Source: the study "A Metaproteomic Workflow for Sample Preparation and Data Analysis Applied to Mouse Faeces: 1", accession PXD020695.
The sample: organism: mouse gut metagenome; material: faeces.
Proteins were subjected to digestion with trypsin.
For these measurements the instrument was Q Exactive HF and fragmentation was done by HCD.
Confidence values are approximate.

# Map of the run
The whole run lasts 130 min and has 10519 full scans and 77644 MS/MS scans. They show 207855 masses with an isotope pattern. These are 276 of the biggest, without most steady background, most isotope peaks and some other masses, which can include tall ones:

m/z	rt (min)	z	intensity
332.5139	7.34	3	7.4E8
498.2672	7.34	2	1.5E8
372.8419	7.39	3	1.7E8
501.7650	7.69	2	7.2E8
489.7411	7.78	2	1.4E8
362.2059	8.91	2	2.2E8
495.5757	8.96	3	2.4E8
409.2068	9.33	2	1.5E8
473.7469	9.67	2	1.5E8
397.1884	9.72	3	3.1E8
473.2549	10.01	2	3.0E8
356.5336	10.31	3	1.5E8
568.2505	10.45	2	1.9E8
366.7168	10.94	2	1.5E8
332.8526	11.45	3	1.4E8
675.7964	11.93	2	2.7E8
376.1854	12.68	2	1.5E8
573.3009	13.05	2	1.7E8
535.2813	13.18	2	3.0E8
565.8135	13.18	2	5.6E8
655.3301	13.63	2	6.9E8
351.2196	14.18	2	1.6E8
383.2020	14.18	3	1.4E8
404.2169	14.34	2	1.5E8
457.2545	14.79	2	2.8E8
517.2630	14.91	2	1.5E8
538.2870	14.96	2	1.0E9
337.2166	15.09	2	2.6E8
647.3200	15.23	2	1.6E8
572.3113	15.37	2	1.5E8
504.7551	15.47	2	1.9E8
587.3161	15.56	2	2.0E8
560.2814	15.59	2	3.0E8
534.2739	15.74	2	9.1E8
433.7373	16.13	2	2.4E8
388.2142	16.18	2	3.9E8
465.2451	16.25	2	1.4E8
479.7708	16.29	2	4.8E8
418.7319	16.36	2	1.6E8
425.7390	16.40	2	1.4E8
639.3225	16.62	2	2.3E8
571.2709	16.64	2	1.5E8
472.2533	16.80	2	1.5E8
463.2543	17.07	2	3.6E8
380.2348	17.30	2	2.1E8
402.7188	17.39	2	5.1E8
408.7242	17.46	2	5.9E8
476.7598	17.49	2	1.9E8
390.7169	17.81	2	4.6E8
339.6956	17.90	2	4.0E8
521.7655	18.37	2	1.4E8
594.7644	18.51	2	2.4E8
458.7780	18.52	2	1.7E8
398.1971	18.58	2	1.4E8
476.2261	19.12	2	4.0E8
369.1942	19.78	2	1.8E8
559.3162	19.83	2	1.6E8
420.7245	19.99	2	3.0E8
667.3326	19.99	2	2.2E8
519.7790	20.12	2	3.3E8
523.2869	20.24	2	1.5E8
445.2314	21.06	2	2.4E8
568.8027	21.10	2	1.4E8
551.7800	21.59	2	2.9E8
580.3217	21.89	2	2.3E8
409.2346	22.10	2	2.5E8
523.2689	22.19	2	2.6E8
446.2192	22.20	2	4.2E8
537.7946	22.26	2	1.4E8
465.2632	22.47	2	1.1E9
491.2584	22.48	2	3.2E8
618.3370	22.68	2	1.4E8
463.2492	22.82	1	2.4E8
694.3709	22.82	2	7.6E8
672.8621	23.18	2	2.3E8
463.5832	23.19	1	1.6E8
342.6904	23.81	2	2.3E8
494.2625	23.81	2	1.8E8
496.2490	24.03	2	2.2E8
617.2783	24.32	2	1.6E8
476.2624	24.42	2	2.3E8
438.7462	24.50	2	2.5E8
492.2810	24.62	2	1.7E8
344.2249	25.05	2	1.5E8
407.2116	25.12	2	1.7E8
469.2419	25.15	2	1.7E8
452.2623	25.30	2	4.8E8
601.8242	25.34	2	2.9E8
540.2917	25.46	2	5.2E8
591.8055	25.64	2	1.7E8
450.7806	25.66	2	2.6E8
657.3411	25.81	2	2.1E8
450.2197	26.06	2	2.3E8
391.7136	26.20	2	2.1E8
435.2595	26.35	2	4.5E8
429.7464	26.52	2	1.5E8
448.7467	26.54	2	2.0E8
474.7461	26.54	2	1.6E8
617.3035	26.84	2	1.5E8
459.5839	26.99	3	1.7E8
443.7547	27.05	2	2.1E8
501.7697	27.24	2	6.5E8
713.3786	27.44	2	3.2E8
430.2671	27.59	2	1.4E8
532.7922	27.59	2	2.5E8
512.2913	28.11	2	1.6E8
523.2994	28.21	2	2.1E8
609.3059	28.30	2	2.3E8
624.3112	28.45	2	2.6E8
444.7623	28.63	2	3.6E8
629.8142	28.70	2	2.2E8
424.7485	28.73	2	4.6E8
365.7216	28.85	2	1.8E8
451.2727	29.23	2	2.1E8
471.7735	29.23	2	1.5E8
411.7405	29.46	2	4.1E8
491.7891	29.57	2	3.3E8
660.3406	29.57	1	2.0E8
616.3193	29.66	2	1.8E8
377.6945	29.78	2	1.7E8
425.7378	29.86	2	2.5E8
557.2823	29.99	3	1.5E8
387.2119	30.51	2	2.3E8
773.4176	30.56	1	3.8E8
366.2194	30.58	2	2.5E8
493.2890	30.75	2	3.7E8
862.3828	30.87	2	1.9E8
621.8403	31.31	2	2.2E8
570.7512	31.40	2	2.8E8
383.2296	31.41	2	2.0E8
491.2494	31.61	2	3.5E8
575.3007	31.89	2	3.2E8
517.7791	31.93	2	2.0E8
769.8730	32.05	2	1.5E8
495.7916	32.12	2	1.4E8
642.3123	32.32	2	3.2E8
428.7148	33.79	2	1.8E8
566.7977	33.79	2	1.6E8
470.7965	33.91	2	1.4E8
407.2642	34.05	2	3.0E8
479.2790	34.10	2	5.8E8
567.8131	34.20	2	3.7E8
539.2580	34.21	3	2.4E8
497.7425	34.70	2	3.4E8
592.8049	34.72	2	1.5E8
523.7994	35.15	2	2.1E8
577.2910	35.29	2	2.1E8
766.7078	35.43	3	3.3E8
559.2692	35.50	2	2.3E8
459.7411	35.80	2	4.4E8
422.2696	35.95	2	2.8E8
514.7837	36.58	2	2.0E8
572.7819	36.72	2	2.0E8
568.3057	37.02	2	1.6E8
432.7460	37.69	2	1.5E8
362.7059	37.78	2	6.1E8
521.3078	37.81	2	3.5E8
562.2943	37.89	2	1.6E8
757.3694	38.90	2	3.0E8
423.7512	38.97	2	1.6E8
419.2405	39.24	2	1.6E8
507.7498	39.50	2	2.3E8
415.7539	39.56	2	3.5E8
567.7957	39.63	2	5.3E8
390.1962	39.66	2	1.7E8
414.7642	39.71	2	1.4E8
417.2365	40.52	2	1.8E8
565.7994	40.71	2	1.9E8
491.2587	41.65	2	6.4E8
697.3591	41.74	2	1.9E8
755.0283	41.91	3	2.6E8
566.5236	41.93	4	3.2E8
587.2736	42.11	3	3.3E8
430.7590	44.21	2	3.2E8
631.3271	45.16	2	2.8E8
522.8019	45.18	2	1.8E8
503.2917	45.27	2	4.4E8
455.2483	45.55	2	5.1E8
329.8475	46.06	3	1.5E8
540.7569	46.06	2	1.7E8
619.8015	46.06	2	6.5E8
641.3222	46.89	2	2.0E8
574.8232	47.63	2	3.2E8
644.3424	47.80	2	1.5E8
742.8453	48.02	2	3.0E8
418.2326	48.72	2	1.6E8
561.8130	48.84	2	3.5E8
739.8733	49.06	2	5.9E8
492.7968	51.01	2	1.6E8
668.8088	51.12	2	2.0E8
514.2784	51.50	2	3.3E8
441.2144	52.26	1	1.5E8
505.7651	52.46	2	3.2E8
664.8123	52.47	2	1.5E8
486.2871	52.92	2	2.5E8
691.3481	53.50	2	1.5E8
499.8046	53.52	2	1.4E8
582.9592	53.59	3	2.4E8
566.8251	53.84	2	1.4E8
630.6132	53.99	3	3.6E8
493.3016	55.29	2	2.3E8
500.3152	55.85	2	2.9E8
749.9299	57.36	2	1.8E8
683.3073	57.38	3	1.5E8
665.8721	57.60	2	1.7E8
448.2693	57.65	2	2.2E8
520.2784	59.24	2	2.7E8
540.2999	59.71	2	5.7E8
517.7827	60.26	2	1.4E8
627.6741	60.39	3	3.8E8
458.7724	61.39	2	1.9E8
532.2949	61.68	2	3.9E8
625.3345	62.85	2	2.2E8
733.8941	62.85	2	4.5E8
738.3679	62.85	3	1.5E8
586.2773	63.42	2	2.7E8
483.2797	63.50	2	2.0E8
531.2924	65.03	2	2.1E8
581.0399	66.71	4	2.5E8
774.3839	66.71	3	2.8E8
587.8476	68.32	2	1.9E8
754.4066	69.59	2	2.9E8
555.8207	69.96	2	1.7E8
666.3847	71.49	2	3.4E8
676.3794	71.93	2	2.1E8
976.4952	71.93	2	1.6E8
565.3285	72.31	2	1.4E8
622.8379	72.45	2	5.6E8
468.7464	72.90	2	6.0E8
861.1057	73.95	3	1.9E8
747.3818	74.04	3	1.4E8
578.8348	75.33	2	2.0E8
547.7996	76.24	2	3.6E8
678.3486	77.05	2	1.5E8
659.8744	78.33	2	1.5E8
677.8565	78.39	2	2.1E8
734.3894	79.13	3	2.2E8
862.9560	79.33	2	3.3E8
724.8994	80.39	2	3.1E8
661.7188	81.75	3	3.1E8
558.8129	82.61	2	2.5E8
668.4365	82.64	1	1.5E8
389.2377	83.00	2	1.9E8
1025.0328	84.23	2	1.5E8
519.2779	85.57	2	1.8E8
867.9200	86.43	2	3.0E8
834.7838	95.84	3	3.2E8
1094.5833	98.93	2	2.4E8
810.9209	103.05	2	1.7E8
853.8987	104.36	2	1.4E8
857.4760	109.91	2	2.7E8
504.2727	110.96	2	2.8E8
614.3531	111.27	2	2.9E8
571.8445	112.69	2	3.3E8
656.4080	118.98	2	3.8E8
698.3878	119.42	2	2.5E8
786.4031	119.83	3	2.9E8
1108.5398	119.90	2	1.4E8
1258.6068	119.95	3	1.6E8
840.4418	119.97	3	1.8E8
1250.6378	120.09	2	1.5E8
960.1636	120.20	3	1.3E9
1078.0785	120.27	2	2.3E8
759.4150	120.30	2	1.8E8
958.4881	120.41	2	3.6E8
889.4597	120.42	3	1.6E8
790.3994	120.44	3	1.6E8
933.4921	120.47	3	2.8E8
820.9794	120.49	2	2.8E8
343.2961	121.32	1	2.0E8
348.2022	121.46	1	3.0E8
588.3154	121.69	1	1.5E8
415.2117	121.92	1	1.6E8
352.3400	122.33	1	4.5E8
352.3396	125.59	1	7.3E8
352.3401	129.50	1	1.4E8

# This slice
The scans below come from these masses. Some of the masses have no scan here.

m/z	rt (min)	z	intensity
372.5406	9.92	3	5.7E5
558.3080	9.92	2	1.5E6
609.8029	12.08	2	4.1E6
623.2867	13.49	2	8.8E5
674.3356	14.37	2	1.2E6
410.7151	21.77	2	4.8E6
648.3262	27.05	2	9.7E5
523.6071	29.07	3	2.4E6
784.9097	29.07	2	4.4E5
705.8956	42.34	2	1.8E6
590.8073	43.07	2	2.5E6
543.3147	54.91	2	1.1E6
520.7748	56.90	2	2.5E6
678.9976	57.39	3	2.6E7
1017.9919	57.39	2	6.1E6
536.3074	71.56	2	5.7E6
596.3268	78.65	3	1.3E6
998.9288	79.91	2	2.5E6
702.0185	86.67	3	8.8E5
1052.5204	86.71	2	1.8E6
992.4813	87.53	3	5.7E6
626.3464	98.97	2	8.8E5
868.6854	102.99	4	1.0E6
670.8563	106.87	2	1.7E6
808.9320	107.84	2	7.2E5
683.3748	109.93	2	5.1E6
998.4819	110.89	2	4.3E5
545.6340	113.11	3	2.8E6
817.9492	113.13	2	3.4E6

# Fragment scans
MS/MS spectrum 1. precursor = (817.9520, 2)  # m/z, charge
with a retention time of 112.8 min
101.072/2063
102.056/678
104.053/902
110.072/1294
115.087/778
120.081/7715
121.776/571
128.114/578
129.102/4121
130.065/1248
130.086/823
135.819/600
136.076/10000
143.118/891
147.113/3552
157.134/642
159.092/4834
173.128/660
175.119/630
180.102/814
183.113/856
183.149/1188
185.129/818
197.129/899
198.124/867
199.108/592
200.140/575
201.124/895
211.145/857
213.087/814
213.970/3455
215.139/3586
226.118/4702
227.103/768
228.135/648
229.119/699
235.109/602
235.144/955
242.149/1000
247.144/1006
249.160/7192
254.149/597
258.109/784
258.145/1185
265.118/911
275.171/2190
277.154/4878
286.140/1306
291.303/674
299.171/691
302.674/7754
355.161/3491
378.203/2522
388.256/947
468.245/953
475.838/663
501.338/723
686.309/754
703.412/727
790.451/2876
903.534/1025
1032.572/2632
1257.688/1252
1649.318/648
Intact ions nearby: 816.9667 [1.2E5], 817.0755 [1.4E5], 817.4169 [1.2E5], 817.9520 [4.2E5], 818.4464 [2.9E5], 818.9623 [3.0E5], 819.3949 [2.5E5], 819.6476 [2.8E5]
Matches:
  LYTPQEISAMILQK - good
Ion assignments: imm Y = 136.08 | a2 = 249.16 | b2 = 277.15 | y1-H2O = 129.10 | y1 = 147.11 | int(PQE) = 355.16 | y7 = 790.45 | y9 = 1032.57 | b3 = 378.20 | y2 = 275.17 | imm Q = 101.07 | y11 = 1257.69 | y2-NH3 = 258.15 | y8 = 903.53 | int(PQEI) = 468.25 | y3 = 388.26 | imm M = 104.05 | y1-NH3 = 130.09 | y6 = 703.41 | y4 = 501.34 | imm E = 102.06

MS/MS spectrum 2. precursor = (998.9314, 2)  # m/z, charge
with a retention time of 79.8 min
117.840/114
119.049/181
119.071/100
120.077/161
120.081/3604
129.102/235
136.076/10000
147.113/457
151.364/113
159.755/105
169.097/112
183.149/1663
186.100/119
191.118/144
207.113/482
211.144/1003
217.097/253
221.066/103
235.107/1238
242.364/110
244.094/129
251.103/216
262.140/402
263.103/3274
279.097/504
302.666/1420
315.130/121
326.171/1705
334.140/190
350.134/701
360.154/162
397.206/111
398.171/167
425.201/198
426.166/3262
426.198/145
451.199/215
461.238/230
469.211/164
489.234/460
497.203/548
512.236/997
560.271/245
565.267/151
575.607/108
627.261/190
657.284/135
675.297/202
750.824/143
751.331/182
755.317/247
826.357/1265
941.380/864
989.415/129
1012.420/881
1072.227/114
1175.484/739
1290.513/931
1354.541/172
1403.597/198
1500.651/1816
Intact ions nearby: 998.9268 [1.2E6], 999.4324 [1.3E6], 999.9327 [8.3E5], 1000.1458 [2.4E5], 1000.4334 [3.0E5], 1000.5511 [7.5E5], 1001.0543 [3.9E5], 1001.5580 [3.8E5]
Matches:
  FDYAPLDYADAQDSYDK - firm
Ion assignments: imm Y = 136.08 | imm F = 120.08 | b2 = 263.10 | b3 = 426.17 | y13 = 1500.65 | int(PLD) = 326.17 | int(PL-CO) = 183.15 | y7 = 826.36 | a2 = 235.11 | int(PL) = 211.14 | y4 = 512.24 | y11 = 1290.51 | y9 = 1012.42 | y8 = 941.38 | y10 = 1175.48 | int(DYA) = 350.13 | b4 = 497.20 | int(DY) = 279.10 | int(PLDY) = 489.23 | y1 = 147.11 | y2 = 262.14 | y6 = 755.32 | int(PLDYA) = 560.27 | y1-H2O = 129.10 | int(SY) = 251.10 | int(PLDYAD) = 675.30 | y3 = 425.20 | y12 = 1403.60 | y5 = 627.26 | y13++ 13C = 751.33 | a3 = 398.17 | a4 = 469.21 | y13++ = 750.82 | int(QD) = 244.09 | int(DAQ) = 315.13 | int(AP) = 169.10 | int(APLD) = 397.21

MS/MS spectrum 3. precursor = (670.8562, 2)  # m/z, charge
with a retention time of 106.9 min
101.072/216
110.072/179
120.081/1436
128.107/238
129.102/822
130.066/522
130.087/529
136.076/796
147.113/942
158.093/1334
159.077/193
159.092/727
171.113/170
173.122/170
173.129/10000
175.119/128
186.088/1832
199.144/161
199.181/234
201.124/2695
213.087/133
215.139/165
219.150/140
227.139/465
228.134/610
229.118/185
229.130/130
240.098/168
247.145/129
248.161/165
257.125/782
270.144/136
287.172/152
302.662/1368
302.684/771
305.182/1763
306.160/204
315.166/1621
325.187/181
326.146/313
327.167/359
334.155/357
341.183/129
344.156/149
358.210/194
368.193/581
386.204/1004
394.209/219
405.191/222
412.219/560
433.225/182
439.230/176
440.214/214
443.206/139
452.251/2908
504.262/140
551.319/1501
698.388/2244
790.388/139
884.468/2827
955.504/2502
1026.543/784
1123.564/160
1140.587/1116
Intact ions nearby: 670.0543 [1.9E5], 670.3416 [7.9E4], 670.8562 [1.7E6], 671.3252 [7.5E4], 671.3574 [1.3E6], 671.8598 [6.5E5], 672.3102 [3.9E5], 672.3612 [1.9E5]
Matches:
  SLNAAWFVFGTK - firm
Ion assignments: a2 = 173.13 | y4 = 452.25 | y7 = 884.47 | b2 = 201.12 | y8 = 955.50 | y6 = 698.39 | int(NA) = 186.09 | y3 = 305.18 | b3 = 315.17 | y5 = 551.32 | imm F = 120.08 | int(NA-CO) = 158.09 | y10 = 1140.59 | b4 = 386.20 | y1 = 147.11 | y1-H2O = 129.10 | y9 = 1026.54 | int(NAA) = 257.13 | imm W = 159.09 | int(LN) = 228.13 | b4-H2O = 368.19 | y1-NH3 = 130.09 | int(WF) = 334.16 | int(AWF) = 405.19 | b5-NH3 = 440.21 | int(WF-CO) = 306.16 | a4 = 358.21 | int(GT) = 159.08 | int(WFV) = 433.23 | b5-H2O = 439.23 | y2 = 248.16 | y10-NH3 = 1123.56 | a3 = 287.17 | int(AWFV) = 504.26 | int(FV-CO) = 219.15 | b7 = 790.39 | int(NAAW) = 443.21 | int(FV) = 247.15 | y6-NH3++ = 341.18

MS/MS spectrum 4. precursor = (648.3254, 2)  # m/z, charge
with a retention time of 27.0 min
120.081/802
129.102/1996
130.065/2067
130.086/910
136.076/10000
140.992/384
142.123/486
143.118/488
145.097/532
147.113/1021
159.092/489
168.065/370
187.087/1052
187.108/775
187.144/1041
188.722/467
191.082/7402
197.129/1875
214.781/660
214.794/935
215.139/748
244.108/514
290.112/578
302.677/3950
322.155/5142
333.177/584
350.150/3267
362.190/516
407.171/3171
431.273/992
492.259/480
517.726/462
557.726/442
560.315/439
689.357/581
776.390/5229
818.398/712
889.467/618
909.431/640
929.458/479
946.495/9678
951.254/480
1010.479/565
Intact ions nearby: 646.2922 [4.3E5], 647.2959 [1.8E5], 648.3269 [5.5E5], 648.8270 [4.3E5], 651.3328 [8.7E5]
Matches:
  YWGISEEQRK - firm
Ion assignments: imm Y = 136.08 | y8 = 946.50 | y6 = 776.39 | a2 = 322.16 | b2 = 350.15 | b3 = 407.17 | y1-H2O = 129.10 | y1 = 147.11 | y3 = 431.27 | y1-NH3 = 130.09 | y7 = 889.47 | y5 = 689.36 | int(WG) = 244.11 | imm W = 159.09 | y4 = 560.32

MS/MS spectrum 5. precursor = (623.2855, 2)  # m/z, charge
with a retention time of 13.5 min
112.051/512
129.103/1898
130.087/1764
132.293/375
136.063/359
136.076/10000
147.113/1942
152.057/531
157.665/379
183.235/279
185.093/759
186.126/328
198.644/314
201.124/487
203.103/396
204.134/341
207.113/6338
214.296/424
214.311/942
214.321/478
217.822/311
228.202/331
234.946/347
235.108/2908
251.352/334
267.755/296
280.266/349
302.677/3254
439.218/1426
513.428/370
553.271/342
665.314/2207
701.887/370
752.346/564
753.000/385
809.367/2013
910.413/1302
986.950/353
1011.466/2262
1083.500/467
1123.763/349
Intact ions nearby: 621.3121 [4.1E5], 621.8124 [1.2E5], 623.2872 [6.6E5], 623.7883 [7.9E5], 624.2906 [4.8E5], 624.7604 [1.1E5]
Matches:
  YATTGSPEYEK - firm
Ion assignments: imm Y = 136.08 | a2 = 207.11 | b2 = 235.11 | y9 = 1011.47 | y5 = 665.31 | y7 = 809.37 | y1 = 147.11 | y1-H2O = 129.10 | y1-NH3 = 130.09 | y3 = 439.22 | y8 = 910.41 | int(SP) = 185.09 | y6 = 752.35 | int(TT) = 203.10

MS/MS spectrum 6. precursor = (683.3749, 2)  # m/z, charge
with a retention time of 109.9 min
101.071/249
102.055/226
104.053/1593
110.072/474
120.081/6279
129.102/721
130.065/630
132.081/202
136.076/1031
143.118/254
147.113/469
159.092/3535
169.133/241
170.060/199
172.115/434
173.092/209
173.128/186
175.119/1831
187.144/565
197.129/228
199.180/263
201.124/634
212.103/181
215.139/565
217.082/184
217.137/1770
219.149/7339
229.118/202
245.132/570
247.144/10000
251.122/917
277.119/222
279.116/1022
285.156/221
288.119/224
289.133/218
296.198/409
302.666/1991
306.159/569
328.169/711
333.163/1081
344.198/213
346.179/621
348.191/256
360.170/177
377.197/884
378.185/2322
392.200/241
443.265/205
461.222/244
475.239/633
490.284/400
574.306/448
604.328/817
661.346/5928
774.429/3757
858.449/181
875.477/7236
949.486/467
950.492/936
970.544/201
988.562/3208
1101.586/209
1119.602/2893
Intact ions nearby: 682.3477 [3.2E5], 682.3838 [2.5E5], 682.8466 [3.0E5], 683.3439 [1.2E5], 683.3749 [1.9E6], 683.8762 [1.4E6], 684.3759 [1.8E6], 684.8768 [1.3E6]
Matches:
  VFMLTIGNLAMR - firm
Ion assignments: b2 = 247.14 | a2 = 219.15 | y8 = 875.48 | imm F = 120.08 | y6 = 661.35 | y7 = 774.43 | y9 = 988.56 | y10 = 1119.60 | b3 = 378.19 | y1 = 175.12 | int(ML-CO) = 217.14 | imm M = 104.05 | int(FM) = 279.12 | int(FM-CO) = 251.12 | y3 = 377.20 | y5 = 604.33 | int(MLT-H2O) = 328.17 | int(MLT) = 346.18 | int(ML) = 245.13 | y2 = 306.16 | int(LT) = 215.14 | int(LT-CO) = 187.14 | b5-H2O = 574.31 | y4 = 490.28 | int(FML) = 392.20 | int(LT-H2O) = 197.13 | int(IGN) = 285.16 | y2-NH3 = 289.13 | y10-H2O = 1101.59 | y9-H2O = 970.54 | b8-H2O = 858.45 | b3-H2O = 360.17

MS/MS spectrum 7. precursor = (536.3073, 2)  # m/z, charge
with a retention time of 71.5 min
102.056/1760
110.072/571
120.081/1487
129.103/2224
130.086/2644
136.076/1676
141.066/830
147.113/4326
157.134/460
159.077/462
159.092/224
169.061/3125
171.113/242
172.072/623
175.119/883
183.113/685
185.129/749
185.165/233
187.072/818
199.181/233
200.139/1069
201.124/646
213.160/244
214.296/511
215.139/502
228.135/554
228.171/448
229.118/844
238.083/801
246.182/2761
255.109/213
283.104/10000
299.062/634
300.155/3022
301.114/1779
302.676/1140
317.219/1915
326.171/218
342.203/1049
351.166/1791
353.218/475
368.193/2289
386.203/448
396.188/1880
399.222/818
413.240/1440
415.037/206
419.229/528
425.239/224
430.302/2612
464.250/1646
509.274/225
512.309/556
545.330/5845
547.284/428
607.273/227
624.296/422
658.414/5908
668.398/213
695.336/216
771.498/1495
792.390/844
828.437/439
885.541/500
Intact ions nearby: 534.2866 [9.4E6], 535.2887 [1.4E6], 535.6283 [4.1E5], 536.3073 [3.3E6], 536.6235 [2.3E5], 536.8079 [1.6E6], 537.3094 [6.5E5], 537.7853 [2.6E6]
Matches:
  EGNLLDLAVK - firm
Ion assignments: b3-H2O = 283.10 | y6 = 658.41 | y5 = 545.33 | y1 = 147.11 | b2-H2O = 169.06 | int(DLA) = 300.16 | y2 = 246.18 | y1-NH3 = 130.09 | y4 = 430.30 | y1-H2O = 129.10 | y3 = 317.22 | b4-H2O = 396.19 | b3 = 301.11 | a1 = 102.06 | y7 = 771.50 | int(LDLA) = 413.24 | int(NL-CO) = 200.14 | int(LLD) = 342.20 | int(LD) = 229.12 | int(DLAV) = 399.22 | b2 = 187.07 | int(LA) = 185.13 | int(LD-CO) = 201.12 | int(GN) = 172.07 | int(NL) = 228.14 | y8 = 885.54 | a2 = 159.08 | int(LA-CO) = 157.13 | y2-H2O = 228.17 | b6-H2O = 624.30 | int(AV) = 171.11 | b5-H2O = 509.27

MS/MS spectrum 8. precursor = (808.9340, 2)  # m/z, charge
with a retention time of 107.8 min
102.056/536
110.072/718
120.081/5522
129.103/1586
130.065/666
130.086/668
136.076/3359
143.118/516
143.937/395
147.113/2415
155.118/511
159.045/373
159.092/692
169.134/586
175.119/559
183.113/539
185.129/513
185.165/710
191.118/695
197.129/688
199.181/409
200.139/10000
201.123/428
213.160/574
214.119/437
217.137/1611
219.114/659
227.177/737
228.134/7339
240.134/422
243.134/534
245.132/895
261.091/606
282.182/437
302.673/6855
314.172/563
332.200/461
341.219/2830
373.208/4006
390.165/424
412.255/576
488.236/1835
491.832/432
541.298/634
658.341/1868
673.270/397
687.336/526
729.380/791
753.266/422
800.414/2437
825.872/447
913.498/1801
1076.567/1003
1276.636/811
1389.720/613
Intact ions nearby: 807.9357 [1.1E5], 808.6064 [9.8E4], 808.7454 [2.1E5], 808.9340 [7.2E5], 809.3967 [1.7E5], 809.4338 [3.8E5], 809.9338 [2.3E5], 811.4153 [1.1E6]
Matches:
  NILAEYLAAGIDPEK - firm
Ion assignments: a2 = 200.14 | b2 = 228.13 | y3 = 373.21 | imm Y = 136.08 | b3 = 341.22 | y8 = 800.41 | y1 = 147.11 | y6 = 658.34 | y4 = 488.24 | y9 = 913.50 | y1-H2O = 129.10 | y10 = 1076.57 | y12 = 1276.64 | y7 = 729.38 | int(IL) = 227.18 | y1-NH3 = 130.09 | b5 = 541.30 | y13 = 1389.72 | b4 = 412.26 | int(LAE) = 314.17 | imm E = 102.06 | b6-NH3 = 687.34 | int(LA) = 185.13 | int(IL-CO) = 199.18

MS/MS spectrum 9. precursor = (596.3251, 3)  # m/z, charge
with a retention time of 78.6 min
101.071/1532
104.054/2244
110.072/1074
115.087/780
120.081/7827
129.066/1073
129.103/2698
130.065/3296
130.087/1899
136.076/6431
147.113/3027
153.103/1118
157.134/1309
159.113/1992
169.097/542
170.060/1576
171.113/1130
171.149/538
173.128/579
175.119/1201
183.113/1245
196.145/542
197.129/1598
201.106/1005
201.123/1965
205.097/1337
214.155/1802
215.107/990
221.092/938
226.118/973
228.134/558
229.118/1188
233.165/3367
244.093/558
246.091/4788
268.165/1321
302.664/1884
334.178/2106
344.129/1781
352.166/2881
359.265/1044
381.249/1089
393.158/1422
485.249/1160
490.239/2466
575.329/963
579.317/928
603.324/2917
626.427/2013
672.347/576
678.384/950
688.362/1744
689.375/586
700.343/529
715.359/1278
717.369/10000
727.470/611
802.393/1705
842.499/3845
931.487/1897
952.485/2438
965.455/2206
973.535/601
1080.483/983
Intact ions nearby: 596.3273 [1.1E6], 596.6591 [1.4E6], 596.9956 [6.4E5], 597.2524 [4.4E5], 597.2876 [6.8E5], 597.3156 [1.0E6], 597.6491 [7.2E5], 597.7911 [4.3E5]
Matches:
  RFEGLNPMDTPAVLVK - firm
Ion assignments: b6 = 717.37 | imm F = 120.08 | y8 = 842.50 | y1 = 147.11 | b5 = 603.32 | y1-H2O = 129.10 | b4 = 490.24 | imm M = 104.05 | y6 = 626.43 | y1-NH3 = 130.09 | int(PMD) = 344.13 | int(PAV) = 268.17 | int(PAVL) = 381.25 | y3 = 359.27 | a5 = 575.33 | y7 = 727.47 | y9 = 973.54 | a6 = 689.38 | b6-NH3 = 700.34

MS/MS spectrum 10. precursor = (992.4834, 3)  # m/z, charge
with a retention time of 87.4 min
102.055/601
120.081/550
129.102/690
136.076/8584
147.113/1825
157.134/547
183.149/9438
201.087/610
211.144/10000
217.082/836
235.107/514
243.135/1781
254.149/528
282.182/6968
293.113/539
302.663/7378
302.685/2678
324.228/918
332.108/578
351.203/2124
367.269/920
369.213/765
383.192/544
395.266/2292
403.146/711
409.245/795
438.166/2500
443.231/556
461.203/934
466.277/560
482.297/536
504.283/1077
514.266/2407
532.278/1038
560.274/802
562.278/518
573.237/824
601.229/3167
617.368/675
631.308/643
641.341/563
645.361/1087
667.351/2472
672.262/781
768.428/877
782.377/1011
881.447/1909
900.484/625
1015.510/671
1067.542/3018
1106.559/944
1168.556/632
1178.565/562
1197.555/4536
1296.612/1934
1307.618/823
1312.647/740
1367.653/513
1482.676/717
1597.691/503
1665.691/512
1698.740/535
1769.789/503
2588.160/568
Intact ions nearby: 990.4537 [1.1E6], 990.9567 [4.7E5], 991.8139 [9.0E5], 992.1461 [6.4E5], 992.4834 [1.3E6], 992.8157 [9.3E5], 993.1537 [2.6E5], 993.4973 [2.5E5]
Matches:
  IPIASYPFSEVATDDAVSNDVDNSYRK with an M+2 precursor - firm
Ion assignments: b2 = 211.14 | a2 = 183.15 | imm Y = 136.08 | int(PIA) = 282.18 | y10 = 1197.56 | y5 = 667.35 | b4 = 395.27 | y11 = 1296.61 | y7 = 881.45 | y1 = 147.11 | b6 = 645.36 | int(PIASY) = 532.28 | y6 = 782.38 | int(PFSE) = 461.20 | a4 = 367.27 | b3 = 324.23 | int(SE) = 217.08 | int(PFSEV) = 560.27 | int(PIAS) = 369.21 | y13 = 1482.68 | int(ATDD) = 403.15 | y1-H2O = 129.10 | a6 = 617.37 | int(PFSEVA) = 631.31 | imm E = 102.06 | int(TDD) = 332.11 | y3 = 466.28 | imm F = 120.08 | b5 = 482.30 | y15 = 1698.74 | int(FS) = 235.11 | y12 = 1367.65 | y16 = 1769.79

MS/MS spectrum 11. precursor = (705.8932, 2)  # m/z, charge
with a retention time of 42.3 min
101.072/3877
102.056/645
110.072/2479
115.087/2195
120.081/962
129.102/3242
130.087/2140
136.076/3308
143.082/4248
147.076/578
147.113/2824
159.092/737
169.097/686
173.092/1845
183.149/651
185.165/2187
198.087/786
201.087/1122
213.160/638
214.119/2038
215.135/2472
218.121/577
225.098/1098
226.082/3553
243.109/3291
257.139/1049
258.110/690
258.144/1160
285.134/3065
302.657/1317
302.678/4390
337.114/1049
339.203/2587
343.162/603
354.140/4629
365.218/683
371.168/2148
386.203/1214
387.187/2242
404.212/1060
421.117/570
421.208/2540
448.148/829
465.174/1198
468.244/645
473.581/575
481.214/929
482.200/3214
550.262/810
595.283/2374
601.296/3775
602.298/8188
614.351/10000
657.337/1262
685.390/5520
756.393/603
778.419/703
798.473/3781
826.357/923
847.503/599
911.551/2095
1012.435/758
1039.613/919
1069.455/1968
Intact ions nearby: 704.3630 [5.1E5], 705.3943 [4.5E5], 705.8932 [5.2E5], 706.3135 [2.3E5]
Matches:
  QNQQLLAPIQEK with an M+1 precursor - firm
Ion assignments: y5 = 614.35 | y6 = 685.39 | b3-NH3 = 354.14 | a1 = 101.07 | y7 = 798.47 | b2-NH3 = 226.08 | b2 = 243.11 | y1-H2O = 129.10 | b4-NH3 = 482.20 | y1 = 147.11 | int(PIQ) = 339.20 | b5-NH3 = 595.28 | y3-NH3 = 387.19 | b3 = 371.17 | y1-NH3 = 130.09 | y8 = 911.55 | y3-H2O = 386.20 | y2-H2O = 258.14 | b2-H2O = 225.10 | y3 = 404.21 | b4-H2O = 481.21 | y9 = 1039.61 | b7-H2O = 778.42 | int(QE) = 258.11 | int(AP) = 169.10 | imm E = 102.06 | int(PIQE) = 468.24

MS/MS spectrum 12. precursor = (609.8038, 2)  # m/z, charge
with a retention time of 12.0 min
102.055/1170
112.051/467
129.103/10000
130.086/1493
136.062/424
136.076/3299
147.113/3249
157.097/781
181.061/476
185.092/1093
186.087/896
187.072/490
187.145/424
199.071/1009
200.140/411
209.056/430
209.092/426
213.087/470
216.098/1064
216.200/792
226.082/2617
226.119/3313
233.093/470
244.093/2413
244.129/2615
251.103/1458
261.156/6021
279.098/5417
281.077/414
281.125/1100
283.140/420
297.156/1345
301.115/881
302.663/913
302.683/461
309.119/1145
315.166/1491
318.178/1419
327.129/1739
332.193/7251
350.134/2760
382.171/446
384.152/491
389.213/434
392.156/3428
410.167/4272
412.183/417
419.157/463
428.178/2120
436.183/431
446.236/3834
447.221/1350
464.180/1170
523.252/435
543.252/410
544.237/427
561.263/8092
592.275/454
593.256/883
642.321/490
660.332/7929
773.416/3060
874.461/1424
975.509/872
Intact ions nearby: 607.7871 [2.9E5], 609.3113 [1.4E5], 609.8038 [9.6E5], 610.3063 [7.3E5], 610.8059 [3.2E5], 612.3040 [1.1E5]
Matches:
  ENTTIVN[Deamidated]GAGNK - good
Ion assignments: y1-H2O = 129.10 | y6 = 561.26 | y7 = 660.33 | y2 = 261.16 | y5 = 446.24 | y1 = 147.11 | y8 = 773.42 | b2-H2O = 226.08 | y2-NH3 = 244.13 | b2 = 244.09 | b4-H2O = 428.18 | b3-H2O = 327.13 | y1-NH3 = 130.09 | y9 = 874.46 | y3 = 318.18 | a1 = 102.06 | a2 = 216.10 | int(GAG) = 186.09 | int(N[Deamidated]GAG) = 301.12 | y10 = 975.51 | y4 = 389.21 | y6-NH3 = 544.24

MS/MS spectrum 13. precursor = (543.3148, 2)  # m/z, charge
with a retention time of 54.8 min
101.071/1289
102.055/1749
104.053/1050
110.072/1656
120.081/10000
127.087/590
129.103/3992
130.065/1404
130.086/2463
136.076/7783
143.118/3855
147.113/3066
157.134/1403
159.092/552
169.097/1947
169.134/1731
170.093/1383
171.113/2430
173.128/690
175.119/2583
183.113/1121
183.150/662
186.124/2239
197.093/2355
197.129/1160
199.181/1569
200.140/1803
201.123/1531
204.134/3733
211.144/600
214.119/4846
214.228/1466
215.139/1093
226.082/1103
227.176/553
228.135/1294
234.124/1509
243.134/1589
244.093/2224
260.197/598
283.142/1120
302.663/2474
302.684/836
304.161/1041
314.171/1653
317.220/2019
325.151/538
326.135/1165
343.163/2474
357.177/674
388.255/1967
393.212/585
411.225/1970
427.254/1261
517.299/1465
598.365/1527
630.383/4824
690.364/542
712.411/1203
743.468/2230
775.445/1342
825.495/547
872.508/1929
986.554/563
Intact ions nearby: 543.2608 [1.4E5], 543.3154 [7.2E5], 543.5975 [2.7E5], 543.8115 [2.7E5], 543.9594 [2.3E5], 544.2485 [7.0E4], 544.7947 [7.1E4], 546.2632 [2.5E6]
Matches:
  VNEIIEAIGK - firm
Ion assignments: b2 = 214.12 | y6 = 630.38 | y1-H2O = 129.10 | y2 = 204.13 | y1 = 147.11 | b3 = 343.16 | y1-NH3 = 130.09 | b2-NH3 = 197.09 | a2 = 186.12 | y7 = 743.47 | y3 = 317.22 | y4 = 388.26 | y8 = 872.51 | imm E = 102.06 | int(IEA) = 314.17 | y5 = 517.30 | int(IIEA) = 427.25 | b3-NH3 = 326.14 | int(NEI) = 357.18 | y9 = 986.55 | b3-H2O = 325.15

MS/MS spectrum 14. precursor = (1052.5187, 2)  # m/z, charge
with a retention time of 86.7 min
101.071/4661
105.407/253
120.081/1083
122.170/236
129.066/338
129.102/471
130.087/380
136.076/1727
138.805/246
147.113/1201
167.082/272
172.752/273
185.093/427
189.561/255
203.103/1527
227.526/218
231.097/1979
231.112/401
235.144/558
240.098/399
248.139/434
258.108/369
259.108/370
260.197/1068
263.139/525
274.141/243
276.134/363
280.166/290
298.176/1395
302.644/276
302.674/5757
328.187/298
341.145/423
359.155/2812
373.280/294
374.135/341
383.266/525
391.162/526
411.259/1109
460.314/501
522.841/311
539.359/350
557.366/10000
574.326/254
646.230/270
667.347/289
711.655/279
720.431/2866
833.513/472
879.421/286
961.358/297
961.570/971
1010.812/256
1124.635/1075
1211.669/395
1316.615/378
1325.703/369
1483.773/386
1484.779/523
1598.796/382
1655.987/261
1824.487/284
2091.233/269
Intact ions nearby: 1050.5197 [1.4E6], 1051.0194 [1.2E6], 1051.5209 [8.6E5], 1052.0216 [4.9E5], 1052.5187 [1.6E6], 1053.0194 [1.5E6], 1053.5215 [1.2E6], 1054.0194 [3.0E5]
Matches:
  TEQFDGTNSYQLYPSLIK - firm
Ion assignments: y5 = 557.37 | imm Q = 101.07 | y6 = 720.43 | b3 = 359.16 | b2 = 231.10 | imm Y = 136.08 | a2 = 203.10 | int(PSL) = 298.18 | y1 = 147.11 | int(PSLI) = 411.26 | imm F = 120.08 | y9 = 1124.64 | y2 = 260.20 | y8 = 961.57 | int(QFD) = 391.16 | y13 13C = 1484.78 | y4 = 460.31 | y7 = 833.51 | y1-H2O = 129.10 | int(QF-CO) = 248.14 | int(PS) = 185.09 | b3-H2O = 341.15 | int(EQ-H2O) = 240.10 | y10 = 1211.67 | y13 = 1483.77 | y14 = 1598.80 | y1-NH3 = 130.09 | int(EQ) = 258.11 | y11 = 1325.70 | int(QF) = 276.13 | y5-H2O = 539.36 | y3 = 373.28 | int(PSL-H2O) = 280.17 | int(PS-H2O) = 167.08

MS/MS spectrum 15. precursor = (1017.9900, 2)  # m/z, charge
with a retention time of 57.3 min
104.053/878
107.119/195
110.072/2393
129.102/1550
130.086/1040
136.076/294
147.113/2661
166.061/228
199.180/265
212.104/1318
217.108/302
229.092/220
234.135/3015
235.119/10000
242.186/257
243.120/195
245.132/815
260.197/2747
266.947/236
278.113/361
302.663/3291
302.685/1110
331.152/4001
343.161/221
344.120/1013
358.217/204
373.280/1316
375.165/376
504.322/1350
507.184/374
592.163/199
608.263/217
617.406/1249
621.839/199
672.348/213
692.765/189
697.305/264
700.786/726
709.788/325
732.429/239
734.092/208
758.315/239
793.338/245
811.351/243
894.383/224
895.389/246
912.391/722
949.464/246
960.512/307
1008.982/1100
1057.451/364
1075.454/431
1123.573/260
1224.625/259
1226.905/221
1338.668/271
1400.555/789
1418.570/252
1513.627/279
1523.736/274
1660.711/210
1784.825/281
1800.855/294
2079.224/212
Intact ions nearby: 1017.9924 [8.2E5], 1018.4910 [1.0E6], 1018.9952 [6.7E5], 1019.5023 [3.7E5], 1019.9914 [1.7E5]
Matches:
  HPNYNANTYNNDIMLIK - firm
Ion assignments: b2 = 235.12 | b3-H2O = 331.15 | y2 = 260.20 | y1 = 147.11 | imm H = 110.07 | y1-H2O = 129.10 | y4 = 504.32 | int(PN) = 212.10 | y3 = 373.28 | y5 = 617.41 | p-H2O++ = 1008.98 | y1-NH3 = 130.09 | int(NND) = 344.12 | imm M = 104.05 | int(IM) = 245.13 | b12-H2O = 1400.56 | b12-H2O++ = 700.79 | b8 = 912.39 | b9 = 1075.45 | int(PNY) = 375.17 | int(YNND) = 507.18 | b9-H2O = 1057.45 | int(NY) = 278.11 | b12++ = 709.79 | y8 = 960.51 | b2-H2O = 217.11 | imm Y = 136.08 | y15 = 1800.86 | b13-H2O = 1513.63 | y13 = 1523.74 | y11 = 1338.67 | b6 = 697.31 | y9 = 1123.57 | y10 = 1224.63 | y2-H2O = 242.19 | b12 = 1418.57 | y16++ = 949.46 | b8-H2O 13C = 895.39 | b7-H2O = 793.34 | b7 = 811.35 | y6 = 732.43 | b8-H2O = 894.38 | int(NDI) = 343.16 | int(NN) = 229.09 | b5-H2O = 608.26 | int(IML) = 358.22

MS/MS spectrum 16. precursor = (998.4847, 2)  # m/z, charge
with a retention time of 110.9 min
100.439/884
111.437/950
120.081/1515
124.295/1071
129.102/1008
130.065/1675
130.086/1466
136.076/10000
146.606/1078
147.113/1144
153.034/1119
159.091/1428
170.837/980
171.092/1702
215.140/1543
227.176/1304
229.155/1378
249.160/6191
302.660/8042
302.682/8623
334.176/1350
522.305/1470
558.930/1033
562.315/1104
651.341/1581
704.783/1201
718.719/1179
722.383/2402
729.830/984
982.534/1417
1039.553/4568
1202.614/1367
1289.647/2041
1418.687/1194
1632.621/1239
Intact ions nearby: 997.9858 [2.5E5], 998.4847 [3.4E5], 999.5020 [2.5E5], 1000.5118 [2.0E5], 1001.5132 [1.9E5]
Matches:
  YLGGGEESYGFLAETFVR with an M+1 precursor - firm
Ion assignments: imm Y = 136.08 | a2 = 249.16 | y9 = 1039.55 | y6 = 722.38 | y11 = 1289.65 | y5 = 651.34 | imm F = 120.08 | y4 = 522.31 | y8 = 982.53 | y10 = 1202.61 | b3 = 334.18 | y12 = 1418.69

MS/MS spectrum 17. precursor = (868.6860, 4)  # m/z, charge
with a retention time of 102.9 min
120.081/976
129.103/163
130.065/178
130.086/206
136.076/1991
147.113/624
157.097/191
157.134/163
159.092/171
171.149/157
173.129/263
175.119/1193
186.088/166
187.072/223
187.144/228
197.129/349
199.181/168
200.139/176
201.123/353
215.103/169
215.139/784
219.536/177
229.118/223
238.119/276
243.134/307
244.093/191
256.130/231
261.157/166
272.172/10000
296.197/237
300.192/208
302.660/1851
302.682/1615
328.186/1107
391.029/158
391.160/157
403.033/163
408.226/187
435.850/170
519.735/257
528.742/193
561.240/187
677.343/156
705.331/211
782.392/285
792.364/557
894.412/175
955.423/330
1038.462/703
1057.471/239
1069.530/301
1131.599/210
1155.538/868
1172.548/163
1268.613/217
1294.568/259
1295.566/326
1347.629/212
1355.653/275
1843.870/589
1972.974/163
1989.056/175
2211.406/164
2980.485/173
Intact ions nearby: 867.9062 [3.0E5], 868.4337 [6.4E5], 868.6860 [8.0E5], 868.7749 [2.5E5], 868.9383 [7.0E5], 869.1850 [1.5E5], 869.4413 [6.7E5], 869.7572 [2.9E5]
Matches:
  RPSSYNSYTVLSPSAIEYNPDLPFLDRDPR with an M+2 precursor - good
Ion assignments: y2 = 272.17 | imm Y = 136.08 | y1 = 175.12 | imm F = 120.08 | b10 = 1155.54 | int(IE-CO) = 215.14 | b9-H2O = 1038.46 | b7 = 792.36 | int(TV) = 201.12 | b8 = 955.42 | int(IE) = 243.13 | int(PSA-H2O) = 238.12 | b12 = 1355.65 | int(TV-CO) = 173.13 | b9-H2O++ = 519.74 | int(PSA) = 256.13 | int(DL) = 229.12 | b11 = 1268.61 | b6 = 705.33 | int(VLS) = 300.19 | b9++ = 528.74 | int(FL) = 261.16

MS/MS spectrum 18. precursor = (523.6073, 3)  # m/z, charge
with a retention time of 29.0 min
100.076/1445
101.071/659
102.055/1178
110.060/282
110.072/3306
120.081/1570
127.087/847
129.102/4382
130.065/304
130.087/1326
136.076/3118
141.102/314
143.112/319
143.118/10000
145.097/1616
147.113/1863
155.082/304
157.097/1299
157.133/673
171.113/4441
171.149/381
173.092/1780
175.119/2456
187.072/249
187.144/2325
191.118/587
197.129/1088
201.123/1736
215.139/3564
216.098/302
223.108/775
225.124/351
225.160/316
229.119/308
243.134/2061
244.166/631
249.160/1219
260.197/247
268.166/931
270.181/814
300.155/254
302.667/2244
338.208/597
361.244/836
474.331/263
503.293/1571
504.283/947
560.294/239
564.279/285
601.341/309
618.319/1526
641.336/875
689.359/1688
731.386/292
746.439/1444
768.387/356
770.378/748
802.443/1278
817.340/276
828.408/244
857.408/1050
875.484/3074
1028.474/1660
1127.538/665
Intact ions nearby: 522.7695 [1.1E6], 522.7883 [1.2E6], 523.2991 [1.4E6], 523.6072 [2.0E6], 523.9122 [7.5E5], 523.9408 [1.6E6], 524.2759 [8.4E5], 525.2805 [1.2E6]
Matches:
  ATIGVVGNSEHSLER - firm
Ion assignments: imm H = 110.07 | y1 = 175.12 | b2 = 173.09 | y9 = 1028.47 | a2 = 145.10 | imm E = 102.06 | y7 = 857.41 | y4 = 504.28 | b3-H2O = 268.17 | y5 = 641.34 | y6 = 770.38 | y10 = 1127.54 | b2-H2O = 155.08 | y10++ = 564.28

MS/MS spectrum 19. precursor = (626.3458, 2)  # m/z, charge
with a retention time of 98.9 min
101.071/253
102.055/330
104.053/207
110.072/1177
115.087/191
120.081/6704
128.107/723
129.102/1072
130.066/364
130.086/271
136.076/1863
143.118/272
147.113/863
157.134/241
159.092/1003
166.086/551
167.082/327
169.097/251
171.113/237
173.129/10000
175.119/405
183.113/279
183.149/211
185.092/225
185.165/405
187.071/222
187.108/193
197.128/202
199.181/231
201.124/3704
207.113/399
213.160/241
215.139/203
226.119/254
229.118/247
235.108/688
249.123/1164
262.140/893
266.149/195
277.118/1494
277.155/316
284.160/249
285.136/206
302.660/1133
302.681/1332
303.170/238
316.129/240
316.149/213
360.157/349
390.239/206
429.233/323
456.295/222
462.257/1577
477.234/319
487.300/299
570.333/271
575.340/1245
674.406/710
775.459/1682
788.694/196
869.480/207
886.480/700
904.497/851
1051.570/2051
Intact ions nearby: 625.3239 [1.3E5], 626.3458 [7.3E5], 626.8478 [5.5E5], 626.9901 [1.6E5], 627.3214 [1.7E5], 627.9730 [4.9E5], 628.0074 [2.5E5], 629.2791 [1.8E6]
Matches:
  SIFETVISLDK - firm
Ion assignments: a2 = 173.13 | imm F = 120.08 | b2 = 201.12 | y9 = 1051.57 | y7 = 775.46 | y4 = 462.26 | int(FE) = 277.12 | y5 = 575.34 | int(FE-CO) = 249.12 | y1-H2O = 129.10 | y2 = 262.14 | y1 = 147.11 | y8 = 904.50 | y6 = 674.41 | y8-H2O = 886.48 | int(VI-CO) = 185.17 | imm E = 102.06 | int(ISLD) = 429.23 | b4 = 477.23 | b2-H2O = 183.11 | y1-NH3 = 130.09 | int(LD) = 229.12 | int(VI) = 213.16 | int(SLD) = 316.15

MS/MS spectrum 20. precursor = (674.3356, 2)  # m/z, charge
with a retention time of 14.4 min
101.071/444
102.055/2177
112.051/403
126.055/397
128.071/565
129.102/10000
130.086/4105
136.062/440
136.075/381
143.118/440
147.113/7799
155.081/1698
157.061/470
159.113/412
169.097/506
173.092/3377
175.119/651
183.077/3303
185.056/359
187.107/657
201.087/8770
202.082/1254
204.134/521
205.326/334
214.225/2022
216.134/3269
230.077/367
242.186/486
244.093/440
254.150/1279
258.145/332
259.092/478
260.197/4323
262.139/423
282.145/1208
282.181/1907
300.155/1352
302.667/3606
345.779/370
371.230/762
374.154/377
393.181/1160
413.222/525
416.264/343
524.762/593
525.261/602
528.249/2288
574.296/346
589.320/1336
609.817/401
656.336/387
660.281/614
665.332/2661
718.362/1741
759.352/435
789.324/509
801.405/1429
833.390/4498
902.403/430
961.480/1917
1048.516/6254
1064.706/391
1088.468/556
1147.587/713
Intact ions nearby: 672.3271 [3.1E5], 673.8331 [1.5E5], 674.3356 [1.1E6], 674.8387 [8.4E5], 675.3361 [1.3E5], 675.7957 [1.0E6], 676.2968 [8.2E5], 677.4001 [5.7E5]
Matches:
  E[Methyl]GVSKDEAEELK - fair
Ion assignments: y1-H2O = 129.10 | b2 = 201.09 | y1 = 147.11 | y9 = 1048.52 | y7 = 833.39 | y2 = 260.20 | y1-NH3 = 130.09 | a2 = 173.09 | b2-H2O = 183.08 | int(SK) = 216.13 | p-H2O++ = 665.33 | imm E = 102.06 | y8 = 961.48 | y6 = 718.36 | b3 = 300.16 | y5 = 589.32 | b3-H2O = 282.15 | y3-H2O = 371.23 | y10 = 1147.59 | int(VS) = 187.11 | y9++ 13C = 525.26 | y9++ = 524.76 | b10 = 1088.47 | int(VS-H2O) = 169.10 | y2-H2O = 242.19 | int(EE) = 259.09 | b7 = 759.35 | int(VS-CO) = 159.11 | y10++ = 574.30

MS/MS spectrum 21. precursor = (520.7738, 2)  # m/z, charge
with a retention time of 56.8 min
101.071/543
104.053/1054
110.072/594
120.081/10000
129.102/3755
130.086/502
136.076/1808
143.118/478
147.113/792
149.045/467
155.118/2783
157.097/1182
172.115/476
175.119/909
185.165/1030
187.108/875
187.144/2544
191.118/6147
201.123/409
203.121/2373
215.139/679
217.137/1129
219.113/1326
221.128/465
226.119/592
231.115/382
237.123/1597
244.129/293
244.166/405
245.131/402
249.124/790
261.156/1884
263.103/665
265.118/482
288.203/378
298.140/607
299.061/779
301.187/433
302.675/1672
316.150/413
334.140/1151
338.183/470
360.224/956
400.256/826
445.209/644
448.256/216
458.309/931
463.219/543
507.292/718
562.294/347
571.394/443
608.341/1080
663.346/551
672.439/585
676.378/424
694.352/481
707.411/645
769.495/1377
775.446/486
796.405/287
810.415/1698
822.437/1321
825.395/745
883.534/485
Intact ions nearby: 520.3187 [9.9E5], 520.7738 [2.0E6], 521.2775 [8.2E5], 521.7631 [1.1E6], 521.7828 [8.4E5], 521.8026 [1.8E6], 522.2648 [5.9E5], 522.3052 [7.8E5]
Matches:
  AFDVTFVNK - firm
Ion assignments: imm F = 120.08 | a2 = 191.12 | y1-H2O = 129.10 | y2 = 261.16 | b2 = 219.11 | y7 = 822.44 | b3 = 334.14 | y5 = 608.34 | y3 = 360.22 | y1 = 147.11 | y4 = 507.29 | y6 = 707.41 | int(DVT-H2O) = 298.14 | int(FDVT) = 463.22 | y1-NH3 = 130.09 | int(DVT) = 316.15 | y2-NH3 = 244.13

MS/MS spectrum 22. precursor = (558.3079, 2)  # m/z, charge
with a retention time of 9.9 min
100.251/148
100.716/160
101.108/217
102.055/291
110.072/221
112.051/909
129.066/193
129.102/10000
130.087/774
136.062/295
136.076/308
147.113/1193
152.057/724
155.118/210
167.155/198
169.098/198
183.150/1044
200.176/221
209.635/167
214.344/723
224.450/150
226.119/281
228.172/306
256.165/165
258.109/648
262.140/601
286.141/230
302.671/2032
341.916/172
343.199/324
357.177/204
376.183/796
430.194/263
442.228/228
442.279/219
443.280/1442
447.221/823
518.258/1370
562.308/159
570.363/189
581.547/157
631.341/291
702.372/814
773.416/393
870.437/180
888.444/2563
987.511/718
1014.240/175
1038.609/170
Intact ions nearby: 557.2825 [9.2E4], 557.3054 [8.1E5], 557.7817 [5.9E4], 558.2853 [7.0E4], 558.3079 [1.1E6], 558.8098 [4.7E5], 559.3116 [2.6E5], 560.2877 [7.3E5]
Matches:
  KVEAAVAANDK - firm
Ion assignments: y1-H2O = 129.10 | y9 = 888.44 | y5 = 518.26 | y1 = 147.11 | y4 = 447.22 | y3 = 376.18 | y1-NH3 = 130.09 | y10 = 987.51 | y2 = 262.14 | b2 = 228.17 | imm E = 102.06 | y4-NH3 = 430.19 | a2 = 200.18 | a1 = 101.11 | y9-H2O = 870.44

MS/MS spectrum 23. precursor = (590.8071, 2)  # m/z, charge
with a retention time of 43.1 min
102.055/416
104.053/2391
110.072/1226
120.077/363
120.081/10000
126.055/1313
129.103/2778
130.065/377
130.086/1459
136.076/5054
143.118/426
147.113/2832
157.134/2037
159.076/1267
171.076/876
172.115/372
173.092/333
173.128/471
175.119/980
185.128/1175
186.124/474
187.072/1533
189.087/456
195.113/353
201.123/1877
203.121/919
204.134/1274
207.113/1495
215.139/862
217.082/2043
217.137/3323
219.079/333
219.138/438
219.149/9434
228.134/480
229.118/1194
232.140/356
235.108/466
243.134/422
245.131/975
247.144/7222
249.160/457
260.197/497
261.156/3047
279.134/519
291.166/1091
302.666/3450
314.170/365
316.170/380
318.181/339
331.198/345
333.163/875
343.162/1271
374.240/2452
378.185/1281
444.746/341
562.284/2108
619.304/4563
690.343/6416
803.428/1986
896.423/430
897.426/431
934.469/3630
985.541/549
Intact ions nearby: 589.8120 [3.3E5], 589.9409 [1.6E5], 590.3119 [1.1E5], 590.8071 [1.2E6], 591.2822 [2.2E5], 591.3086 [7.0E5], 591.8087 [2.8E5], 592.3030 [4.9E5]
Matches:
  FVMIAGPSSSGK - firm
Ion assignments: imm F = 120.08 | a2 = 219.15 | b2 = 247.14 | y8 = 690.34 | y7 = 619.30 | y10 = 934.47 | int(MI-CO) = 217.14 | y1 = 147.11 | y1-H2O = 129.10 | imm M = 104.05 | y6 = 562.28 | int(IA-CO) = 157.13 | y1-NH3 = 130.09 | b3 = 378.19 | y2 = 204.13 | int(IA) = 185.13 | y3 = 291.17 | int(MI) = 245.13 | y2-H2O = 186.12 | int(MIA) = 316.17

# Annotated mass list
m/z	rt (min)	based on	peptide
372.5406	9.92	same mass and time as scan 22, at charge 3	KVEAAVAANDK
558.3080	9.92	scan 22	KVEAAVAANDK
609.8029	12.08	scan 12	ENTTIVN[Deamidated]GAGNK
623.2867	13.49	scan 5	YATTGSPEYEK
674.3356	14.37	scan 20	E[Methyl]GVSKDEAEELK (uncertain)
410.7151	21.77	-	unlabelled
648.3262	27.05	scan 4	YWGISEEQRK
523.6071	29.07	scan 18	ATIGVVGNSEHSLER
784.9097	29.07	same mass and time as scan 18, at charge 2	ATIGVVGNSEHSLER
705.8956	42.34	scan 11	QNQQLLAPIQEK with an M+1 precursor
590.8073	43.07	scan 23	FVMIAGPSSSGK
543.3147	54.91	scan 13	VNEIIEAIGK
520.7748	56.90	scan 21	AFDVTFVNK
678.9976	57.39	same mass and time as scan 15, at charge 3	HPNYNANTYNNDIMLIK
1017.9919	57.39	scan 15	HPNYNANTYNNDIMLIK
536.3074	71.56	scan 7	EGNLLDLAVK
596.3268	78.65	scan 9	RFEGLNPMDTPAVLVK
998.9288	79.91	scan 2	FDYAPLDYADAQDSYDK
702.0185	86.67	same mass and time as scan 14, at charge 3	TEQFDGTNSYQLYPSLIK
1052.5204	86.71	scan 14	TEQFDGTNSYQLYPSLIK
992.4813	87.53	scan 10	IPIASYPFSEVATDDAVSNDVDNSYRK with an M+2 precursor
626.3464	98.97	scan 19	SIFETVISLDK
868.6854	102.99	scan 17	RPSSYNSYTVLSPSAIEYNPDLPFLDRDPR with an M+2 precursor
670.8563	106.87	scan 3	SLNAAWFVFGTK
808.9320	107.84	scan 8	NILAEYLAAGIDPEK
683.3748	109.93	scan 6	VFMLTIGNLAMR
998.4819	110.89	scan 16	YLGGGEESYGFLAETFVR with an M+1 precursor
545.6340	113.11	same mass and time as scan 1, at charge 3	LYTPQEISAMILQK
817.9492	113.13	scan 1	LYTPQEISAMILQK